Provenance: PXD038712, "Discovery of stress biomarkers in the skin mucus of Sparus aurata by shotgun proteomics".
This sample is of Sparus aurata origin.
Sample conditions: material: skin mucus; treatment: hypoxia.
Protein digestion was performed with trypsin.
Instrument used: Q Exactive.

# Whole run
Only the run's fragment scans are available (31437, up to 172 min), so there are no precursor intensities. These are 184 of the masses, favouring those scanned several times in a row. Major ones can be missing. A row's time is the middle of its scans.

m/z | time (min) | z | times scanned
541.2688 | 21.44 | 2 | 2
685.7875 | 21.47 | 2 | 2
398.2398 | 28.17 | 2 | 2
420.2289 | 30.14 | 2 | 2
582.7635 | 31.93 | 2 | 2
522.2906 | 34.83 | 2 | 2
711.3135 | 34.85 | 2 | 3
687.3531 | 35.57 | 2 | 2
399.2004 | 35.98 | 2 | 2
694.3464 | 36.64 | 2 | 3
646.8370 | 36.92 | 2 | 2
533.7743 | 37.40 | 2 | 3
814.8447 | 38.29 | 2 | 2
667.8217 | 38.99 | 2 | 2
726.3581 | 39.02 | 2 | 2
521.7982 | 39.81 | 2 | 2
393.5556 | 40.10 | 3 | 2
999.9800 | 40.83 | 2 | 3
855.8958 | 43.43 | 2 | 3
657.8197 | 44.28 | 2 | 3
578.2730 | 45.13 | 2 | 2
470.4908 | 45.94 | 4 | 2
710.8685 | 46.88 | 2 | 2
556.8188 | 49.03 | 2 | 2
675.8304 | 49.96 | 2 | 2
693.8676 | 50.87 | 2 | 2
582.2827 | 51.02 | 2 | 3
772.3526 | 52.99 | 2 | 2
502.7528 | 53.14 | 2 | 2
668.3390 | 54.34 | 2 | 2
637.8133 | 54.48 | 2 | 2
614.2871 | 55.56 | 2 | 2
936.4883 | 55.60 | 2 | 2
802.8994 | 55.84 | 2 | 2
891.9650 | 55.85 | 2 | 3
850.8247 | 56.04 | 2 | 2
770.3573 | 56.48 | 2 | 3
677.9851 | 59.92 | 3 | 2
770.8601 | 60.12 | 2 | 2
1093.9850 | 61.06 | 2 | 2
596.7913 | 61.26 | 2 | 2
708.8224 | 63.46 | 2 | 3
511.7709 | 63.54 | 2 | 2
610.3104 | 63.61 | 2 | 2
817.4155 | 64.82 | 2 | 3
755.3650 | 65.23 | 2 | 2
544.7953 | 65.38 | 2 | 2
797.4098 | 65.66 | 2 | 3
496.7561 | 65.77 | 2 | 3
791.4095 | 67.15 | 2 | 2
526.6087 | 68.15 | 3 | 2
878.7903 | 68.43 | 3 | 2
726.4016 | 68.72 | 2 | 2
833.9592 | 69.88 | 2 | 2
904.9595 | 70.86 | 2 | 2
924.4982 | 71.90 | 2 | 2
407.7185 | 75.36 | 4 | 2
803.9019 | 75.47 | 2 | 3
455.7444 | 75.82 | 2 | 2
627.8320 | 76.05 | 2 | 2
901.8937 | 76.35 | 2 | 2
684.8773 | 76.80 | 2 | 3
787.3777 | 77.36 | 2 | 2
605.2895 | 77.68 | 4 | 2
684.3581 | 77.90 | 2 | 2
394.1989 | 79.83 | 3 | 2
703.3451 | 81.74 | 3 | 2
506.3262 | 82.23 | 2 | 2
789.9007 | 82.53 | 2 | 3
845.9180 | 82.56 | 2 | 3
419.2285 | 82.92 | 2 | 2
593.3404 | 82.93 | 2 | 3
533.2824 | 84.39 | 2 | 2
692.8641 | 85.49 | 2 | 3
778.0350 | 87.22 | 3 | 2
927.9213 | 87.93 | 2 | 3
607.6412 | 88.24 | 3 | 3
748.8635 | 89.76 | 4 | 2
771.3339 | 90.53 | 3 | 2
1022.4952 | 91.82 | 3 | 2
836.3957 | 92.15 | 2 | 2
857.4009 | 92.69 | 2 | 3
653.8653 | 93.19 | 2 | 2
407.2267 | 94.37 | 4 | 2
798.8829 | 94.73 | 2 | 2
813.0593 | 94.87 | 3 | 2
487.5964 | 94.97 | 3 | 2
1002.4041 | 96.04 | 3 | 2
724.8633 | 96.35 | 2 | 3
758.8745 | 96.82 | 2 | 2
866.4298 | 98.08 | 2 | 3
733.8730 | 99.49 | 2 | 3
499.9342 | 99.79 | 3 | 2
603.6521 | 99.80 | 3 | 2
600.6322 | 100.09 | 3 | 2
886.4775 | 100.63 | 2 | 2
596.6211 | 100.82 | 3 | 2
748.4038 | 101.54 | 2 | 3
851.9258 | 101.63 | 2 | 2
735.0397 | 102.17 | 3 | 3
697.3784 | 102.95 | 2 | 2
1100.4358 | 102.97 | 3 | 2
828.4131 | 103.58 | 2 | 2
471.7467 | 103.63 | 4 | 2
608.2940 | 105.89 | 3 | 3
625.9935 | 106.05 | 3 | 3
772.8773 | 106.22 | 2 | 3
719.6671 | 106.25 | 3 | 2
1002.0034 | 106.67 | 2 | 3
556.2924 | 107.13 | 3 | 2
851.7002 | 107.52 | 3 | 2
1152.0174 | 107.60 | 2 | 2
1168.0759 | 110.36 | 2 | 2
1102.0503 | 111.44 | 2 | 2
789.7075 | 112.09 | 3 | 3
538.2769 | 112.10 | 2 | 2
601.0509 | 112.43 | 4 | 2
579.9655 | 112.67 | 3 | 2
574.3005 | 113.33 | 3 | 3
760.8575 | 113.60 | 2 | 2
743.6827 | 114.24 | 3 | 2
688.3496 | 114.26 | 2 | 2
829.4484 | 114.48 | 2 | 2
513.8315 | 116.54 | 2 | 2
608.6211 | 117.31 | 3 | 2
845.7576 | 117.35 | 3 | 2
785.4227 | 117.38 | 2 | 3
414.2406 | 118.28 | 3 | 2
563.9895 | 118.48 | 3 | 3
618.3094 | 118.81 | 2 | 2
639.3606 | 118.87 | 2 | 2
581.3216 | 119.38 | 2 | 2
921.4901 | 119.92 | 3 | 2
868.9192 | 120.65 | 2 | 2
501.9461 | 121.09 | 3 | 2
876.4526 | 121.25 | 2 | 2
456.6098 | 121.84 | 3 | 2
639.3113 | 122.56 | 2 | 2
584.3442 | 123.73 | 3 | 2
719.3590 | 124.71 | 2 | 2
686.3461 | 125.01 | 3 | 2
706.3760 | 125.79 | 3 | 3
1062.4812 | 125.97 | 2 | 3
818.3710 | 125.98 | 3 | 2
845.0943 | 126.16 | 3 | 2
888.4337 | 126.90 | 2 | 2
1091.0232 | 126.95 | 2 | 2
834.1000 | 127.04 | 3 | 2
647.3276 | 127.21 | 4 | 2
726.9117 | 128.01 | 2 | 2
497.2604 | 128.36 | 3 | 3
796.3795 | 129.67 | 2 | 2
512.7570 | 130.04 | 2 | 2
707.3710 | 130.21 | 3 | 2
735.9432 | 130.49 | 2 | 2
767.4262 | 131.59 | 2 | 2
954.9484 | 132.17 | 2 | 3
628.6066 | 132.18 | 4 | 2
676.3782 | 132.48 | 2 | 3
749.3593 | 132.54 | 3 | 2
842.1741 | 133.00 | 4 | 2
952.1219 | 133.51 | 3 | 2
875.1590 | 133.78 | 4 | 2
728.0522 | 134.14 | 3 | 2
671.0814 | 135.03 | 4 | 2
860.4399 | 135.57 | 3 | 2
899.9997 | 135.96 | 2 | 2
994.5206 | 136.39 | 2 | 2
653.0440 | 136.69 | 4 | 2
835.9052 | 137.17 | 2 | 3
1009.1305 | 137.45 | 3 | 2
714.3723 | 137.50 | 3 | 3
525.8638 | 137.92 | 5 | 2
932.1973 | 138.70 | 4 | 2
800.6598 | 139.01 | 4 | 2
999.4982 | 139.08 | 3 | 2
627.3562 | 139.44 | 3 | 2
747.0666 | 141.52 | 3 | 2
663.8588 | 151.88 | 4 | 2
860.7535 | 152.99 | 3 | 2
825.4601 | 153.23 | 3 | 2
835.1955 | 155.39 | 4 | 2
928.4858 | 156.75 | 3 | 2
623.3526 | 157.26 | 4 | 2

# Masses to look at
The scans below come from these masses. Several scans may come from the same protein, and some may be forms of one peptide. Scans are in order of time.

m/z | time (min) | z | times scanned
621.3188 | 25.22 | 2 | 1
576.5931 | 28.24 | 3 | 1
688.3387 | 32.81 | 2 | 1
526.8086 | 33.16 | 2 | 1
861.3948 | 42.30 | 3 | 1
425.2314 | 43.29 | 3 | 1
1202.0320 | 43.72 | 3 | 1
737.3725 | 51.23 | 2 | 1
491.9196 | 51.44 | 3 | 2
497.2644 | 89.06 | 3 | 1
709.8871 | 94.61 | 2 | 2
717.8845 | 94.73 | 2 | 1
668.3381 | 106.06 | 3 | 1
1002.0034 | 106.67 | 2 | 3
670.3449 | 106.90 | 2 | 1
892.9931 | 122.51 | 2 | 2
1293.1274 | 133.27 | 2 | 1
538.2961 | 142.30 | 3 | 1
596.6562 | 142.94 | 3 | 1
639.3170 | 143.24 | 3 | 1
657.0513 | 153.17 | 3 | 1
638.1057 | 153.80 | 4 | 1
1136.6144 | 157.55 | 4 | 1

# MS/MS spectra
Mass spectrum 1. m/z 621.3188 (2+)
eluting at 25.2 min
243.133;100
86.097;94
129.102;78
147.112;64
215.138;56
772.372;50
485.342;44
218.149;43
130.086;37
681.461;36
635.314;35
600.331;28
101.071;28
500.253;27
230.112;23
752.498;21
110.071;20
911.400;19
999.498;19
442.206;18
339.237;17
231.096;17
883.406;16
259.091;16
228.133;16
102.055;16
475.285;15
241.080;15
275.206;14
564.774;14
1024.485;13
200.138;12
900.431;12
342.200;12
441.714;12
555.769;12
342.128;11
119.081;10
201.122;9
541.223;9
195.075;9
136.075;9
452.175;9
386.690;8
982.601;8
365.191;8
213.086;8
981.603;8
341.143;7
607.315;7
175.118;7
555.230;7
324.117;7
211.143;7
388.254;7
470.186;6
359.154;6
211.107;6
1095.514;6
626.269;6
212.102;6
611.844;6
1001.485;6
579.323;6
Identified fragments: imm(L/I) at 86.097; imm(Q) at 101.071; imm(E) at 102.055; imm(H) at 110.071; y1-H2O at 129.102; y1-NH3 at 130.086; y1 at 147.112; y2-H2O at 200.138; y2-NH3 at 201.122; a2 at 215.138; y2 at 218.149; VQ internal at 228.133; b2 at 243.133; b3 at 342.200; VQH internal at 365.191; y7^2+ at 386.690; y4 at 388.254; y8-H2O^2+ at 441.714; y8-NH3^2+ at 442.206; y5 at 475.285; y9^2+ at 500.253; y10-H2O^2+ at 555.769; y10^2+ at 564.774; a5 at 579.323; b5 at 607.315; y6 at 635.314; y7 at 772.372; y8-NH3 at 883.406; y8 at 900.431; b8 at 911.400; y9 at 999.498; b9 at 1024.485; b10 at 1095.514
Peptide: LEVQHC[Carbamidomethyl]SGIAK, 0.99
Protein: Plakophilin 1 (PKP1, A0A671YI06)
Apparently also in the isolation window: EETQAPVPLKK (2+), giving b2 at 259.091; y2 at 275.206; y4 at 485.342; y6 at 681.461; y7 at 752.498; y9 at 981.603

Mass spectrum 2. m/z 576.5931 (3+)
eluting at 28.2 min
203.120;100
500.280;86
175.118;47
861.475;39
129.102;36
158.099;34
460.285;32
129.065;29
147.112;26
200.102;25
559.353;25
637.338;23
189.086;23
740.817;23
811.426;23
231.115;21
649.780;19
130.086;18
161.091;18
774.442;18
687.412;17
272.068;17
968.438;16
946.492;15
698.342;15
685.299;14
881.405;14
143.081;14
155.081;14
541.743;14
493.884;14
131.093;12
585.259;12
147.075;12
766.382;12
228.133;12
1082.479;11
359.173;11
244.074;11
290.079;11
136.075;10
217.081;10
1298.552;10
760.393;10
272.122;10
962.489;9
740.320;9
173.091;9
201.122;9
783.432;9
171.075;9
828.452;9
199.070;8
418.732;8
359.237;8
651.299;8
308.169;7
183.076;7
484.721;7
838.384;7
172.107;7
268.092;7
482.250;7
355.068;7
Identified fragments: y1 at 175.118; a2 at 203.120; b2 at 231.115; b3 at 359.173; y8^2+ at 484.721; y4 at 500.280; y9^2+ at 541.743; y5 at 637.338; y11^2+ at 649.780; y12^2+ at 685.299; y13-H2O^2+ at 740.320; y13-NH3^2+ at 740.817; y6 at 766.382; y7 at 881.405; y8 at 968.438; y9 at 1082.479; y11 at 1298.552
Peptide: MVQASENSDEHPLDR, 0.99
Protein: Poly [ADP-ribose] polymerase (PARP2, A0A671WGA3)
Apparently also in the isolation window: EC[Carbamidomethyl]SSQVTALR (2+), giving b2 at 290.079; y3 at 359.237; y4 at 460.285; y5 at 559.353; y6 at 687.412; y7 at 774.442; y8 at 861.475

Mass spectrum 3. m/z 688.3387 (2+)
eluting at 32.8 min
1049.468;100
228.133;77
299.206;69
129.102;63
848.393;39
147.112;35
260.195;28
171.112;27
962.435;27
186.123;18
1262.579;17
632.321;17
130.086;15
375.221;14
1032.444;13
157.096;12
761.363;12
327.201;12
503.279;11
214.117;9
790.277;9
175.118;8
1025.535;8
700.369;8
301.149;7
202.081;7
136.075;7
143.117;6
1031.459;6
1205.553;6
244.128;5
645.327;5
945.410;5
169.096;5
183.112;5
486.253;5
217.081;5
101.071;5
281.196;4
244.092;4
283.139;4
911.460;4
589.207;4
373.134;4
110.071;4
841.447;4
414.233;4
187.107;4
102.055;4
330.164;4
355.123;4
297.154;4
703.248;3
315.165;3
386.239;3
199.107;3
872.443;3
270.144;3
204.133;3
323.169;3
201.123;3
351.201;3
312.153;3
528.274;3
Identified fragments: imm(Q) at 101.071; imm(E) at 102.055; y1-H2O at 129.102; y1-NH3 at 130.086; a2 at 143.117; y1 at 147.112; GV internal at 157.096; VS-H2O internal at 169.096; b2 at 171.112; VS internal at 187.107; SN internal at 202.081; GGV internal at 214.117; SE internal at 217.081; b3 at 228.133; QD internal at 244.092; GVS internal at 244.128; y2 at 260.195; VSN-H2O internal at 283.139; a4 at 299.206; VSN internal at 301.149; b4 at 327.201; EQD-H2O internal at 355.123; EQD internal at 373.134; y3 at 375.221; a5 at 386.239; b5 at 414.233; y4-NH3 at 486.253; y4 at 503.279; b6 at 528.274; y5 at 632.321; y6 at 761.363; y7 at 848.393; y8-NH3 at 945.410; y8 at 962.435; y9-H2O at 1031.459; y9-NH3 at 1032.444; y9 at 1049.468; y11 at 1205.553; y12 at 1262.579
Peptide: LGGVSNSEEQDIK, 0.99
Protein: E3 ubiquitin protein ligase (RNF20, A0A671WVH7)

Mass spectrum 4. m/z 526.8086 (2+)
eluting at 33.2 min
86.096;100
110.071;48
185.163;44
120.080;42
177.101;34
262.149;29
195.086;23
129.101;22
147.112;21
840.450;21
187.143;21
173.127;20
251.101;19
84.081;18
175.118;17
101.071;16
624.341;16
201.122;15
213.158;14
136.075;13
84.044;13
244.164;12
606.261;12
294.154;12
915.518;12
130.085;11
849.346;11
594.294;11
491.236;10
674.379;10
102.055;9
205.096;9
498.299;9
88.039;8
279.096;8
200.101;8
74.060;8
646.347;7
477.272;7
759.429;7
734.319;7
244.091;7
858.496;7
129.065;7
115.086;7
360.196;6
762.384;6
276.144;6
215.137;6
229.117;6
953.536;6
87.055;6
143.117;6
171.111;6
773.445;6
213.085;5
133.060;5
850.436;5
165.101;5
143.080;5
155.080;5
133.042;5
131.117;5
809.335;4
Identified fragments: imm(T) at 74.060; imm(Q-NH3) at 84.044; imm(K-NH3) at 84.081; imm(L/I) at 86.096; imm(D) at 88.039; imm(Q) at 101.071; imm(H) at 110.071; y1-H2O at 129.101; y1-NH3 at 130.085; y1 at 147.112; a2 at 185.163; b2 at 213.158; y8^2+ at 477.272; y4 at 498.299; y7 at 840.450; y8 at 953.536
Peptide: VLDQVHTIK, 0.99
Protein: Plakophilin 1 (PKP1, A0A671YI06)
Apparently also in the isolation window: GFDQDMANR (2+), giving y1 at 175.118; b2 at 205.096; y3 at 360.196; y4 at 491.236; y5 at 606.261; y6 at 734.319; y7 at 849.346

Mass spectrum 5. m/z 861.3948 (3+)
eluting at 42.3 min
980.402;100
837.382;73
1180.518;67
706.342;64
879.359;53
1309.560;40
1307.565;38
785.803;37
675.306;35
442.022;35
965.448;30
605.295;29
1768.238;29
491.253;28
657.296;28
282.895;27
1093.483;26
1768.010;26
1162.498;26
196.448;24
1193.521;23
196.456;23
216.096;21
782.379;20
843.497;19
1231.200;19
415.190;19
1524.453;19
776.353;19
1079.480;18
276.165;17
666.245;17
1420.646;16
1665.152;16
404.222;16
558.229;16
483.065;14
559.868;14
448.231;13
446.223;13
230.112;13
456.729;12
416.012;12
Identified fragments: y2 at 276.165; y3 at 404.222; y4 at 491.253; b5-H2O at 558.229; y5 at 605.295; b6-H2O at 657.296; b6 at 675.306; y6 at 706.342; b7 at 776.353; y7 at 837.382; y8 at 965.448; y9 at 1079.480; b11 at 1162.498; y10 at 1193.521; y11 at 1307.565; y12 at 1420.646
Peptide: HSTYSVTNGSQLNNNQMTNSQTR, 0.99
Protein: Plakophilin 1 (PKP1, A0A671YI06)

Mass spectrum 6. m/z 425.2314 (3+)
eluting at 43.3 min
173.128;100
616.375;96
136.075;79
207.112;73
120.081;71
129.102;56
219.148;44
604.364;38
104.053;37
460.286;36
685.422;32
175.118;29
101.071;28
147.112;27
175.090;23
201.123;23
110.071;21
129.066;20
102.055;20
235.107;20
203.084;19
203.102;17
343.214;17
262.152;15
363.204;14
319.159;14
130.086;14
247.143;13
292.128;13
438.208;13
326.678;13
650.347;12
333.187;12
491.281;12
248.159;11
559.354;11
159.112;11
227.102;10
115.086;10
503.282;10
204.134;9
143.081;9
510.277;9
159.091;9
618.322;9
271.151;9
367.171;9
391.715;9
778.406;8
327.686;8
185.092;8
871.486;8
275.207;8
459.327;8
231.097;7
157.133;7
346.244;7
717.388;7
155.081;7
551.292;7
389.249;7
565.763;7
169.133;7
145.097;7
Identified fragments: imm(E) at 102.055; imm(M) at 104.053; y1-H2O at 129.102; y1-NH3 at 130.086; y1 at 147.112; a2 at 173.128; b2 at 201.123; y2 at 275.207; y6^2+ at 343.214; y3 at 346.244; y4 at 459.327; y6 at 685.422; y8 at 871.486
Peptide: SLMAADPEIAKK, 0.99
Protein: Plakophilin 1 (PKP1, A0A671YI06)
Apparently also in the isolation window: AYGVALTR (2+), giving y1 at 175.118; b2 at 235.107; b3 at 292.128; y3 at 389.249; y4 at 460.286; y5 at 559.354; y6 at 616.375

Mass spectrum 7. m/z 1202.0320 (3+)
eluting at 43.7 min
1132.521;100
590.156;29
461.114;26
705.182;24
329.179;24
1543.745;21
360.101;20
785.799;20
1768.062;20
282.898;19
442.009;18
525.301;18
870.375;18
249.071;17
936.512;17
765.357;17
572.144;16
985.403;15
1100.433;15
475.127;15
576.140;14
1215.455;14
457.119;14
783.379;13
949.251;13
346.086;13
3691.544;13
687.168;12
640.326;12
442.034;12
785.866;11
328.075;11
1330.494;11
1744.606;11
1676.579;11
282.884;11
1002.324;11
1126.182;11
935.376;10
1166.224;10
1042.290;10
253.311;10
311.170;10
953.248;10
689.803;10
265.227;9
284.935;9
Identified fragments: y2 at 249.071; b3-H2O at 311.170; b3 at 329.179; y3-H2O at 346.086; DDE internal at 360.101; DDDD internal at 461.114; y4-H2O at 475.127; b5 at 525.301; y5-H2O at 590.156; b6 at 640.326; y6-H2O at 705.182; b8 at 870.375; y8 at 953.248; b9 at 985.403; b10 at 1100.433; b11 at 1215.455; b12 at 1330.494
Peptide: KAEPVDDDDDDDDDDDEEEDDEDDDDDEDDD, 0.90
Protein: High mobility group protein B2 (HMGB2, A0A671UQI4)

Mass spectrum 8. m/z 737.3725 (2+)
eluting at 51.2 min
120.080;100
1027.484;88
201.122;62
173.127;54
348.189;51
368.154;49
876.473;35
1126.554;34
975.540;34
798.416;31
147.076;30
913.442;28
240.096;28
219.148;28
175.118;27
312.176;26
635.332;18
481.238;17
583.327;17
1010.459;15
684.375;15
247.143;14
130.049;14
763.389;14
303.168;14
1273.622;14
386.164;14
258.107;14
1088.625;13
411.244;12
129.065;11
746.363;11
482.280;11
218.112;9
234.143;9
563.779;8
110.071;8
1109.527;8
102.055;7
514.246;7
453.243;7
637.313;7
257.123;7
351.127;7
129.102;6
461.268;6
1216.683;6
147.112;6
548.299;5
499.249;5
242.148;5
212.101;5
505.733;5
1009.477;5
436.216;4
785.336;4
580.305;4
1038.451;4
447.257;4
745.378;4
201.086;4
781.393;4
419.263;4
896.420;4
Identified fragments: imm(H) at 110.071; imm(F) at 120.080; a2 at 173.127; y1 at 175.118; b2 at 201.122; FV-CO internal at 219.148; FV internal at 247.143; y2 at 312.176; b3 at 348.189; y3 at 411.244; a4 at 419.263; b4 at 447.257; y4 at 482.280; y9-NH3^2+ at 505.733; y9^2+ at 514.246; y10^2+ at 563.779; y5 at 583.327; y11^2+ at 637.313; y6 at 684.375; y7-NH3 at 781.393; y7 at 798.416; y8-NH3 at 896.420; y8 at 913.442; y9-H2O at 1009.477; y9-NH3 at 1010.459; y9 at 1027.484; y10-NH3 at 1109.527; y10 at 1126.554; y11 at 1273.622
Peptide: SLFVNDNTTAVHR, 0.99
Protein: Plakophilin 1 (PKP1, A0A671YI06)

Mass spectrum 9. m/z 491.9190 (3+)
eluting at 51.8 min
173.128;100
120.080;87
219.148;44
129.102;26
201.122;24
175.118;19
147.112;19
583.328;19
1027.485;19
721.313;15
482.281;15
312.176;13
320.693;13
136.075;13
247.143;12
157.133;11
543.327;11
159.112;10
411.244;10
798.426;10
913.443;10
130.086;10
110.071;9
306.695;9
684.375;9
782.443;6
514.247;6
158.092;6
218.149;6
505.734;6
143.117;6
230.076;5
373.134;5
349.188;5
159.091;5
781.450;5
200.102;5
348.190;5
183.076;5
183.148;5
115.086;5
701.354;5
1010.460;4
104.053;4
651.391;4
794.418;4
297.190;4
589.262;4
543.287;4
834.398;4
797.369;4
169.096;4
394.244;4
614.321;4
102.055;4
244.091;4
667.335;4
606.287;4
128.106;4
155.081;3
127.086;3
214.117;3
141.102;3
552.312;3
The same neutral mass as scan 8, in a different charge state. Recurring here: that scan's y2, y3, y4, y5, y6, y8, y9 and y9^2+.
Identified fragments: imm(H) at 110.071; imm(F) at 120.080; y1-NH3 at 158.092; a2 at 173.128; y1 at 175.118; b2 at 201.122; VN internal at 214.117; FV-CO internal at 219.148; ND internal at 230.076; FV internal at 247.143; y2 at 312.176; b3 at 348.190; y3 at 411.244; y4 at 482.281; y9-NH3^2+ at 505.734; y9^2+ at 514.247; b5-H2O at 543.287; y5 at 583.328; y6 at 684.375; y8 at 913.443; y9-NH3 at 1010.460; y9 at 1027.485
Peptide: SLFVNDNTTAVHR, 0.99
Protein: Plakophilin 1 (PKP1, A0A671YI06)

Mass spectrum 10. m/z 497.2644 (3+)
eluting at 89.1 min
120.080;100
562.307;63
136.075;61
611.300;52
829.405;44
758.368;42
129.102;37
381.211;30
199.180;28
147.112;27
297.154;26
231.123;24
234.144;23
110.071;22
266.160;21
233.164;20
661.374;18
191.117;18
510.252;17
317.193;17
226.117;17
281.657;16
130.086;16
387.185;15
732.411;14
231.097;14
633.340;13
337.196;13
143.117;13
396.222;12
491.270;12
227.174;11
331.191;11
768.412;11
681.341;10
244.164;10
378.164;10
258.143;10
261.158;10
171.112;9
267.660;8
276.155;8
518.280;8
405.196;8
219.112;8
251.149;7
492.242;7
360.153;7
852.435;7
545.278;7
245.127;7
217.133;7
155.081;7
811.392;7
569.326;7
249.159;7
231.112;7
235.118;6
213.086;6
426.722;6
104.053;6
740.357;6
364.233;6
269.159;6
Identified fragments: imm(H) at 110.071; imm(F) at 120.080; y1-H2O at 129.102; y1-NH3 at 130.086; AV-CO internal at 143.117; y1 at 147.112; PG internal at 155.081; AV internal at 171.112; AF-CO internal at 191.117; TE-H2O internal at 213.086; AF internal at 219.112; PGA internal at 226.117; TE internal at 231.097; y2 at 234.144; HP internal at 235.118; b2 at 266.160; b6^2+ at 281.657; PGAA internal at 297.154; b7^2+ at 331.191; FTE-H2O internal at 360.153; FTE internal at 378.164; y3 at 381.211; PGAAV internal at 396.222; b5 at 491.270; y4-H2O at 492.242; y4 at 510.252; b6-NH3 at 545.278; b6 at 562.307; y5 at 611.300; b7 at 661.374; y13^2+ at 681.341; b8 at 732.411; y6-H2O at 740.357; y6 at 758.368; y7-H2O at 811.392; y7 at 829.405
Peptide: KHPGAAVAFTEFSK, 0.99
Protein: High mobility group protein B2 (HMGB2, A0A671UQI4)

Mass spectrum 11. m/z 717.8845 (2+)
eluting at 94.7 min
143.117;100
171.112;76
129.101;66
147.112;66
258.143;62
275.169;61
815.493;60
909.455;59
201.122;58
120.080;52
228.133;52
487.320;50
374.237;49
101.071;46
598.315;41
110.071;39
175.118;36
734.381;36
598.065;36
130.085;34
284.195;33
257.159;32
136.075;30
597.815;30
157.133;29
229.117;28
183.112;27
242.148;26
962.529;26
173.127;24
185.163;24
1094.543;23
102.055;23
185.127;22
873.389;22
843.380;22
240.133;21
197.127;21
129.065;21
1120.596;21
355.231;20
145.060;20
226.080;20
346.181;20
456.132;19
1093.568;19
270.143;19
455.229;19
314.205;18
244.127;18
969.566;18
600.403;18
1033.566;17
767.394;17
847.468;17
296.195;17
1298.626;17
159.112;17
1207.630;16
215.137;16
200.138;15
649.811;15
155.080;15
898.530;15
Identified fragments: imm(Q) at 101.071; y1-H2O at 129.101; y1-NH3 at 130.085; a2 at 143.117; y1 at 147.112; b2 at 171.112; a3 at 200.138; b3 at 228.133; y2-H2O at 257.159; y2-NH3 at 258.143; y2 at 275.169; QIL internal at 355.231; y3 at 374.237; y4 at 487.320; y5 at 600.403; y7 at 815.493; y8-CH4SO at 898.530; y8 at 962.529; y9-CH4SO at 969.566; y9 at 1033.566; y10 at 1120.596; y11 at 1207.630
Peptide: GLGSSAM[Oxidation]SQILVQK, 0.99
Protein: Plakophilin 1 (PKP1, A0A671YI06)

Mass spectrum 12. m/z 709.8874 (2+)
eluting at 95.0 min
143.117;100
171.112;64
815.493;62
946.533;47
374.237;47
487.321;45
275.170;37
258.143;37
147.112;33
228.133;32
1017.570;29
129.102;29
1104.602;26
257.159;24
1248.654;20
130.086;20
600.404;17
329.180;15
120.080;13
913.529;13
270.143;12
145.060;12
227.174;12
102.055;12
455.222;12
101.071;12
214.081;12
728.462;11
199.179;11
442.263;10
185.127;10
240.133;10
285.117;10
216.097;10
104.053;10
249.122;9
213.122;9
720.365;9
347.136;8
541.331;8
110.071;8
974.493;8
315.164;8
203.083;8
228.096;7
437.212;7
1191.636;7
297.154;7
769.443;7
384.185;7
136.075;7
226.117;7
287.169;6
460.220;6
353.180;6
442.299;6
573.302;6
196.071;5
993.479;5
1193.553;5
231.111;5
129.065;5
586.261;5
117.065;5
Compared with scan 11, the neutral mass is about 15.99 Da lighter. Recurring here: scan 11's b2, b3, y1, y2, y3, y4, y5 and y7. Moved by the same mass: scan 11's y8 to 946.533, y9 to 1017.570, y10 to 1104.602, y11 to 1191.636.
Identified fragments: imm(Q) at 101.071; imm(M) at 104.053; GS-CO internal at 117.065; y1-H2O at 129.102; y1-NH3 at 130.086; a2 at 143.117; GS internal at 145.060; y1 at 147.112; b2 at 171.112; IL-CO internal at 199.179; AM internal at 203.083; SQ internal at 216.097; IL internal at 227.174; b3 at 228.133; y2-H2O at 257.159; y2-NH3 at 258.143; y2 at 275.170; a4 at 287.169; b4-H2O at 297.154; b4 at 315.164; SQI internal at 329.180; MSQ internal at 347.136; y3 at 374.237; b5-H2O at 384.185; SQIL internal at 442.263; b6-H2O at 455.222; MSQI internal at 460.220; y4 at 487.321; b7-H2O at 586.261; y5 at 600.404; y6 at 728.462; y7 at 815.493; y8 at 946.533; y9 at 1017.570; y10 at 1104.602; y11 at 1191.636; y12 at 1248.654
Peptide: GLGSSAMSQILVQK, 0.99
Protein: Plakophilin 1 (PKP1, A0A671YI06)

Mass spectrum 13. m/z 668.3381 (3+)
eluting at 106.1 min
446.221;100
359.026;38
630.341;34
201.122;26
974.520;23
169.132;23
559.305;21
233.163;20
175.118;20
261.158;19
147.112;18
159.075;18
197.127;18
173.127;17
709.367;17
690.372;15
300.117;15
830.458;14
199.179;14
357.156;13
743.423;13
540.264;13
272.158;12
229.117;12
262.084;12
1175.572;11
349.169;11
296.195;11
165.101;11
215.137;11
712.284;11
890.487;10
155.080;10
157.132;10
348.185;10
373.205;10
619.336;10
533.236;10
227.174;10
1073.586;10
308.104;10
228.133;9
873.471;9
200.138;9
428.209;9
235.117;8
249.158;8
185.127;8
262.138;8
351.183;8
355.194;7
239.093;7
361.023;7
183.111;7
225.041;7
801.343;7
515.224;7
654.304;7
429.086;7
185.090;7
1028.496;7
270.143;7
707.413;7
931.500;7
Identified fragments: y1 at 147.112; b2 at 159.075; y2 at 262.138; b3 at 272.158; PVV internal at 296.195; PSD internal at 300.117; y3 at 349.169; b4-H2O at 355.194; C[Carbamidomethyl]PV internal at 357.156; b4 at 373.205; y4-H2O at 428.209; y4 at 446.221; b5-H2O at 515.224; b5 at 533.236; PVVED internal at 540.264; y5 at 559.305; y6 at 630.341; y7 at 743.423; y8 at 830.458; y9 at 931.500; y11 at 1175.572
Peptide: SAITC[Carbamidomethyl]PVVEDTSLALPSDK, 0.99
Protein: Plakophilin 1 (PKP1, A0A671YI06)

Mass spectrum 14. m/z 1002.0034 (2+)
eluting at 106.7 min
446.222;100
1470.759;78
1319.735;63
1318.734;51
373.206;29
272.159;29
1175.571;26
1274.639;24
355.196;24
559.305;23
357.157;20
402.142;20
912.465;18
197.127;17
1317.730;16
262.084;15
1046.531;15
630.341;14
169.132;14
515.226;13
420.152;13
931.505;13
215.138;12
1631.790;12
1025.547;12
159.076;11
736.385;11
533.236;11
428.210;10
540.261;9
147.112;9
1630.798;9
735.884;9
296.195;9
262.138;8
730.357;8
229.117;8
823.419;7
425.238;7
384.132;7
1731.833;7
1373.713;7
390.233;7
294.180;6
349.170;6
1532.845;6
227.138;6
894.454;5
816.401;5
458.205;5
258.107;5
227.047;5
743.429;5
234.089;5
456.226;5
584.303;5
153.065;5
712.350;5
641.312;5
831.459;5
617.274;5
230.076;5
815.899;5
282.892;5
Same neutral mass as scan 13, at another charge. The peaks in common include scan 13's y2, y3, y4, y5, y6, y7, y9 and y11.
Identified fragments: y1 at 147.112; b2 at 159.076; PV-CO internal at 169.132; PV internal at 197.127; IT internal at 215.138; VE internal at 229.117; TC[Carbamidomethyl]-CO internal at 234.089; TC[Carbamidomethyl] internal at 262.084; y2 at 262.138; b3 at 272.159; PVV internal at 296.195; y3 at 349.170; b4-H2O at 355.196; C[Carbamidomethyl]PV internal at 357.157; b4 at 373.206; PVVE internal at 425.238; y4-H2O at 428.210; y4 at 446.222; C[Carbamidomethyl]PVV internal at 456.226; TC[Carbamidomethyl]PV internal at 458.205; b5-H2O at 515.226; b5 at 533.236; PVVED internal at 540.261; y5 at 559.305; y6 at 630.341; PVVEDT internal at 641.312; y14^2+ at 735.884; y14^2+ M+1 at 736.385; y7 at 743.429; y15^2+ at 815.899; y15^2+ M+1 at 816.401; y9 at 931.505; y10 at 1046.531; y11 at 1175.571; y12 at 1274.639; y13 at 1373.713; y14 at 1470.759; y15 at 1630.798; y15 M+1 at 1631.790; y16 at 1731.833
Peptide: SAITC[Carbamidomethyl]PVVEDTSLALPSDK, 0.99
Protein: Plakophilin 1 (PKP1, A0A671YI06)

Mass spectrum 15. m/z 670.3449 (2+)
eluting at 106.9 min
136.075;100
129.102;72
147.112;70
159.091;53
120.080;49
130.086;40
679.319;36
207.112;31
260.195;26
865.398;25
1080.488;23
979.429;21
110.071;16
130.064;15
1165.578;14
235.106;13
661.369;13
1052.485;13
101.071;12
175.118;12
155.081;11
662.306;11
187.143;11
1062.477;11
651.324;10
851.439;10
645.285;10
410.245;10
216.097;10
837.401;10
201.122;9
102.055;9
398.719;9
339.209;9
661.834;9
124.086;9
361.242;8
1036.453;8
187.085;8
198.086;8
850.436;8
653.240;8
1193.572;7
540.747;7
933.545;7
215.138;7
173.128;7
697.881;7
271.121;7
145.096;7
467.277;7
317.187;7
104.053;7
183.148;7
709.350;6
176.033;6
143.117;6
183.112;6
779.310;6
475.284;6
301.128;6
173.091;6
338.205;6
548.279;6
Identified fragments: imm(M) at 104.053; y1-H2O at 129.102; y1-NH3 at 130.086; imm(Y) at 136.075; y1 at 147.112; imm(W) at 159.091; TL-CO internal at 187.143; NT-H2O internal at 198.086; TL internal at 215.138; NT internal at 216.097; y2 at 260.195; b2-NH3 at 271.121; WN internal at 301.128; y3 at 361.242; y4 at 475.284; b8^2+ at 540.747; RDYI internal at 548.279; a5 at 651.324; y5 at 661.369; parent-NH3^2+ at 661.834; b5 at 679.319; a6 at 837.401; b6 at 865.398; a8 at 1052.485; b8-H2O at 1062.477; b8 at 1080.488; a9 at 1165.578; b9 at 1193.572
Peptide: MRDYIWNTLK, 0.99
Protein: Citrate synthase (CS, A0A0B4KJH3)

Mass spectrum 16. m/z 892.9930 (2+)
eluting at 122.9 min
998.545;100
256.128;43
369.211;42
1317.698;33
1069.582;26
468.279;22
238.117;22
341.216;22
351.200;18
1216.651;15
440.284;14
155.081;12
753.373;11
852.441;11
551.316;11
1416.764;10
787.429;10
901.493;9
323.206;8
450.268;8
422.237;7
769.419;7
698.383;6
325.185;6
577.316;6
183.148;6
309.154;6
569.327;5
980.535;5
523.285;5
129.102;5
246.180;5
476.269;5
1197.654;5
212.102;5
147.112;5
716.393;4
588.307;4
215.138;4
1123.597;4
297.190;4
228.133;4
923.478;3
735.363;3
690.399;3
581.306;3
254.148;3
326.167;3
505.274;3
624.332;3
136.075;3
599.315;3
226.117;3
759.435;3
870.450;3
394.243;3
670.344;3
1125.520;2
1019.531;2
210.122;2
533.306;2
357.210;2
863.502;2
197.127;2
Identified fragments: none
Peptide: unidentified

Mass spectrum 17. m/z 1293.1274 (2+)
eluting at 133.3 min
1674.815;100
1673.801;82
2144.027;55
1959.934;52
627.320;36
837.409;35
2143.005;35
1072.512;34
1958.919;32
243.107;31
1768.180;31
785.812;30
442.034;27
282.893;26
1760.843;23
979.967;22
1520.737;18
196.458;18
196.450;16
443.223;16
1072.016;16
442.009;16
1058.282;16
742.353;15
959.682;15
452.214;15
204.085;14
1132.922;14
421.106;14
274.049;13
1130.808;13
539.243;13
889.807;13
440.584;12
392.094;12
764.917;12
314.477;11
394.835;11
Identified fragments: b3 at 243.107; b5 at 443.223; b7 at 627.320; y6 at 742.353; y15^2+ at 837.409; y18^2+ at 979.967; y20^2+ at 1072.016; y20^2+ M+1 at 1072.512; y15 at 1673.801; y15 M+1 at 1674.815; y16 at 1760.843; b20 at 1958.919; b20 M+1 at 1959.934; y20 at 2143.005
Peptide: NGALSPSPTSPGPTTLTTYDFASFR, 0.90
Protein: Plakophilin 1 (PKP1, A0A671YI06)

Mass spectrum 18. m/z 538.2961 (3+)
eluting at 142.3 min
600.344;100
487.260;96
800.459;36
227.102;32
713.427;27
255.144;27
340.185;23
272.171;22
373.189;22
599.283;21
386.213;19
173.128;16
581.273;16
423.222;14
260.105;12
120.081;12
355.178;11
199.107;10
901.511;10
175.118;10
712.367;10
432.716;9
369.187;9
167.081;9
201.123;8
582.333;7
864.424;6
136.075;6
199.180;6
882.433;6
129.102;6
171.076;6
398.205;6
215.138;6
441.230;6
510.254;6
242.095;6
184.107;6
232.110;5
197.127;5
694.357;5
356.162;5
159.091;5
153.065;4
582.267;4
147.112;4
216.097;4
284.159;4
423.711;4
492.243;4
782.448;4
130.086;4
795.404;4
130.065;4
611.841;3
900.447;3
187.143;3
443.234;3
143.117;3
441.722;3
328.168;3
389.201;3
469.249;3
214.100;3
Identified fragments: SL-CO internal at 173.128; y1 at 175.118; LT-CO internal at 187.143; LT-H2O internal at 197.127; PE-CO internal at 199.107; SL internal at 201.123; LT internal at 215.138; TN internal at 216.097; PE internal at 227.102; a2 at 232.110; b2-H2O at 242.095; y2-NH3 at 255.144; b2 at 260.105; y2 at 272.171; LPE internal at 340.185; b3-H2O at 355.178; b3-NH3 at 356.162; y3-NH3 at 369.187; b3 at 373.189; y3 at 386.213; PELT internal at 441.230; y4-H2O at 469.249; y4 at 487.260; b5-H2O at 581.273; y5-H2O at 582.333; b5 at 599.283; y5 at 600.344; y11-H2O^2+ at 611.841; b6-H2O at 694.357; b6 at 712.367; y6 at 713.427; y7-H2O at 782.448; b7-H2O at 795.404; y7 at 800.459; b8-H2O at 882.433; b8 at 900.447; y8 at 901.511
Peptide: QMLPELTSLLTNPR, 0.99
Protein: Plakophilin 1 (PKP1, A0A671YI06)

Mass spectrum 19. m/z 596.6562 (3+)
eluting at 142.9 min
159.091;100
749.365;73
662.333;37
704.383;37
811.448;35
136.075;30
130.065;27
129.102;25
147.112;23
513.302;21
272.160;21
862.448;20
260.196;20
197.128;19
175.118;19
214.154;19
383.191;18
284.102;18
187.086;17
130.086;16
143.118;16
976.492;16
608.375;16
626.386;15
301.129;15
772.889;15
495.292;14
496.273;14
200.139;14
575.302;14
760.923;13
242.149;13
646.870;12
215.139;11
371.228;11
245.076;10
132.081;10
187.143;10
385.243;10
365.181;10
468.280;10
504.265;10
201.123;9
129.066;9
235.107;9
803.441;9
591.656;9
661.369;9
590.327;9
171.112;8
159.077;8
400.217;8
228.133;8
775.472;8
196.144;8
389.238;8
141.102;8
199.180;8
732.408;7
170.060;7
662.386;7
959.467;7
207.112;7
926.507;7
Identified fragments: y1-H2O at 129.102; y1-NH3 at 130.086; GL-CO internal at 143.118; y1 at 147.112; TG internal at 159.077; imm(W) at 159.091; GL internal at 171.112; IT-CO internal at 187.143; IT-H2O internal at 197.128; NL-CO internal at 200.139; LS internal at 201.123; a2 at 214.154; IT internal at 215.139; NL internal at 228.133; b2 at 242.149; DE internal at 245.076; y2 at 260.196; ITG internal at 272.160; WN internal at 301.129; y3-H2O at 371.228; b4-NH3 at 383.191; ITGL internal at 385.243; y3 at 389.238; b4 at 400.217; b5-H2O at 495.292; b5-NH3 at 496.273; y4 at 504.265; b5 at 513.302; y5 at 575.302; b6-H2O at 608.375; b6 at 626.386; y6 at 662.333; y7 at 749.365; y8 at 862.448; b8 at 926.507; y9-NH3 at 959.467; y9 at 976.492
Peptide: QITGLLWNLSSADELK, 0.99
Protein: Plakophilin 1 (PKP1, A0A671YI06)

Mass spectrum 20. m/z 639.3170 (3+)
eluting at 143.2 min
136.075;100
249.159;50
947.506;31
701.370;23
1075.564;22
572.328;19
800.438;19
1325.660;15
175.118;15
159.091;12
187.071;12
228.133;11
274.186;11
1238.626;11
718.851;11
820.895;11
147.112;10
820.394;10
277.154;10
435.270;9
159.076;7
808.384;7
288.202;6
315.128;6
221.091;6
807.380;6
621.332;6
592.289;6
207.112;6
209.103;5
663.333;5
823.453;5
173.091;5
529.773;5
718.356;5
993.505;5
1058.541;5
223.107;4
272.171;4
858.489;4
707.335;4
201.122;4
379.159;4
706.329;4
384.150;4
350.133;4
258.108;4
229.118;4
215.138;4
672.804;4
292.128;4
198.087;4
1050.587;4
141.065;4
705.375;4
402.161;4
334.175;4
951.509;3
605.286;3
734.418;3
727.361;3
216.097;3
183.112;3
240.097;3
Identified fragments: imm(Y) at 136.075; GE-CO internal at 159.076; y1 at 175.118; GE internal at 187.071; QS-H2O internal at 198.087; VE-CO internal at 201.122; QS internal at 216.097; YG internal at 221.091; VE internal at 229.118; EQ-H2O internal at 240.097; a2 at 249.159; EQ internal at 258.108; b2 at 277.154; y2 at 288.202; YQ internal at 292.128; GEQ internal at 315.128; b3 at 334.175; YGE internal at 350.133; QSY internal at 379.159; GEQS internal at 402.161; y3 at 435.270; y8-NH3^2+ at 529.773; y4 at 572.328; y10^2+ at 663.333; y5 at 701.370; y11-H2O^2+ at 718.356; y11-NH3^2+ at 718.851; y11^2+ at 727.361; y6 at 800.438; y13^2+ at 820.394; y13^2+ M+1 at 820.895; y7 at 947.506; y8-NH3 at 1058.541; y8 at 1075.564; y9 at 1238.626; y10 at 1325.660
Peptide: LYGEQSYQFVEHFLR, 0.99
Protein: a variant or close relative of Serpin B6 (LOC115569725, A0A671Z396)
Apparently also in the isolation window: AHLGELIEELTTTDDVR (3+), giving b2 at 209.103; y2 at 274.186; y5 at 605.286; b6 at 621.332; y6 at 706.329; b7 at 734.418; y7 at 807.380

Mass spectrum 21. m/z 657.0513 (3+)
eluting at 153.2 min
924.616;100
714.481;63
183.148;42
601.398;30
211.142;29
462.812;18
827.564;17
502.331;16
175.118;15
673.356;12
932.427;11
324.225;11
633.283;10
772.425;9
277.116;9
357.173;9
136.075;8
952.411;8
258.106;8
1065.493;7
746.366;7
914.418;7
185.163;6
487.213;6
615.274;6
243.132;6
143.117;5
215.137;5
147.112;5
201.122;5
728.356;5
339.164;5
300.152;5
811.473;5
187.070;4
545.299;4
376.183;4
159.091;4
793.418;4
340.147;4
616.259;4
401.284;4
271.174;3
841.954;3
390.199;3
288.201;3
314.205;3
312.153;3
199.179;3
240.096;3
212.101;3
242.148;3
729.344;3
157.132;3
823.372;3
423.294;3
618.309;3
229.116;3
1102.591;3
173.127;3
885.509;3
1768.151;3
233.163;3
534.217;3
Identified fragments: VT-CO internal at 173.127; y1 at 175.118; IP-CO internal at 183.148; EG internal at 187.070; VT internal at 201.122; IP internal at 211.142; TL internal at 215.137; EV internal at 229.116; b2-H2O at 240.096; EL internal at 243.132; b2 at 258.106; y2-NH3 at 271.174; FE internal at 277.116; y2 at 288.201; LEG internal at 300.152; LVT internal at 314.205; IPI internal at 324.225; b3-H2O at 339.164; b3-NH3 at 340.147; b3 at 357.173; EVF internal at 376.183; FEL internal at 390.199; y3 at 401.284; PILV internal at 423.294; y8^2+ at 462.812; b4-NH3 at 487.213; y4 at 502.331; y5 at 601.398; b5-H2O at 615.274; b5-NH3 at 616.259; b5 at 633.283; y6 at 714.481; b6-H2O at 728.356; b6-NH3 at 729.344; b6 at 746.366; y7 at 827.564; b8-H2O at 914.418; y8 at 924.616; b8 at 932.427
Peptide: QEVFELEGIPILVTLLR, 0.99
Protein: Plakophilin 1 (PKP1, A0A671YI06)

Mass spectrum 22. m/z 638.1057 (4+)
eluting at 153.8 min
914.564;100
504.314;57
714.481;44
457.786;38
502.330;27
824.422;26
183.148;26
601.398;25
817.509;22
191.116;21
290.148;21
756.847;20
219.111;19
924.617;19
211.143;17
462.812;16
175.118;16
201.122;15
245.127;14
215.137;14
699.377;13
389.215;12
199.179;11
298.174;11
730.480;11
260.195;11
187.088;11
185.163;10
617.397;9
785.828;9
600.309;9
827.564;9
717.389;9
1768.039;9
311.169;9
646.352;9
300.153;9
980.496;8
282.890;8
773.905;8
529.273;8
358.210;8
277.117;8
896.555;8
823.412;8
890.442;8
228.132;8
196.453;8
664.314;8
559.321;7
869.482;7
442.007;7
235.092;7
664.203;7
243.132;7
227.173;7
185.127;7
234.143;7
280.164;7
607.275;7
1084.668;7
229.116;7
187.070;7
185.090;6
Compared with scan 21, the neutral mass is about 580.26 Da heavier. Shared peaks include scan 21's y1, y4, y5, y6, y7, y8 and y8^2+.
Identified fragments: y1 at 175.118; y8^2+ at 462.812; y4 at 502.330; y5 at 601.398; b10^2+ at 607.275; y6 at 714.481; b13^2+ at 756.847; y7 at 827.564; y8 at 924.617
Peptide: EDHAKQEVFELEGIPILVTLLR, 0.90
Protein: Plakophilin 1 (PKP1, A0A671YI06)

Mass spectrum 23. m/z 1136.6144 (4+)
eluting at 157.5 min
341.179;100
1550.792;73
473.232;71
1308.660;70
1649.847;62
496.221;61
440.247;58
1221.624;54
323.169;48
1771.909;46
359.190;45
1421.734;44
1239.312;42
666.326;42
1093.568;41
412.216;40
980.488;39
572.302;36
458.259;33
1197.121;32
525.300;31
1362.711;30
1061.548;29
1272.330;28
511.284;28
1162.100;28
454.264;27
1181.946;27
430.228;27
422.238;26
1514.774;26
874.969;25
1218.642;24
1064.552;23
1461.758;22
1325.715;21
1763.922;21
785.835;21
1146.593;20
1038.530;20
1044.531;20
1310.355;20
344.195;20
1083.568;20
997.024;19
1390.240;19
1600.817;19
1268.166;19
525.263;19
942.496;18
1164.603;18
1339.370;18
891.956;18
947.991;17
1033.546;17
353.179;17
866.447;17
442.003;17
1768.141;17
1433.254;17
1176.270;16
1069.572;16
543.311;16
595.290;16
Identified fragments: none
Peptide: not identified

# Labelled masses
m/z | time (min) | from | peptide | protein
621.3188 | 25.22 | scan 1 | LEVQHC[Carbamidomethyl]SGIAK | PKP1
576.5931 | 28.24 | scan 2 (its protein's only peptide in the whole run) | MVQASENSDEHPLDR | PARP2 (rests on one peptide)
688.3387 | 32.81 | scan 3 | LGGVSNSEEQDIK | RNF20
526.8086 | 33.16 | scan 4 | VLDQVHTIK | PKP1
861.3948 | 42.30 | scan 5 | HSTYSVTNGSQLNNNQMTNSQTR | PKP1
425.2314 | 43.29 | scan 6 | SLMAADPEIAKK | PKP1
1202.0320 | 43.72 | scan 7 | KAEPVDDDDDDDDDDDEEEDDEDDDDDEDDD | HMGB2
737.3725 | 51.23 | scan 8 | SLFVNDNTTAVHR | PKP1
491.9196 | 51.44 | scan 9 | SLFVNDNTTAVHR | PKP1
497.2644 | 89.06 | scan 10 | KHPGAAVAFTEFSK | HMGB2
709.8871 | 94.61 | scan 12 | GLGSSAMSQILVQK | PKP1
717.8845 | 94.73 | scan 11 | GLGSSAM[Oxidation]SQILVQK | PKP1
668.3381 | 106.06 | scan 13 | SAITC[Carbamidomethyl]PVVEDTSLALPSDK | PKP1
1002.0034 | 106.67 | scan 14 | SAITC[Carbamidomethyl]PVVEDTSLALPSDK | PKP1
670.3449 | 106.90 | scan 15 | MRDYIWNTLK | Citrate synthase (A0A0B4KJH3)
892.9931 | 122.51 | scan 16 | unknown | -
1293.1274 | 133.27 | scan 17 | NGALSPSPTSPGPTTLTTYDFASFR | PKP1
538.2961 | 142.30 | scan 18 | QMLPELTSLLTNPR | PKP1
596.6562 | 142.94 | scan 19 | QITGLLWNLSSADELK | PKP1
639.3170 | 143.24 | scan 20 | LYGEQSYQFVEHFLR | a variant or close relative of Serpin B6 (A0A671Z396)
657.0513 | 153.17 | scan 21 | QEVFELEGIPILVTLLR | PKP1
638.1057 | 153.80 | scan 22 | EDHAKQEVFELEGIPILVTLLR | PKP1
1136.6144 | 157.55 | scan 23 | unknown | -

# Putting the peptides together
- Scans 1, 4, 5, 6, 8, 9, 11, 12, 13, 14, 17, 18, 19, 21 and 22: 12 peptides of Plakophilin 1 (PKP1, A0A671YI06). These scans cover residues 9-27, 36-44, 53-77, 186-208, 277-298, 324-334, 350-365, 561-574, 616-629, 647-658 and 709-721 of its 727 residues.
- Scans 7 and 10: 2 peptides of High mobility group protein B2 (HMGB2, A0A671UQI4). These scans cover residues 29-42 and 186-216 of its 216 residues.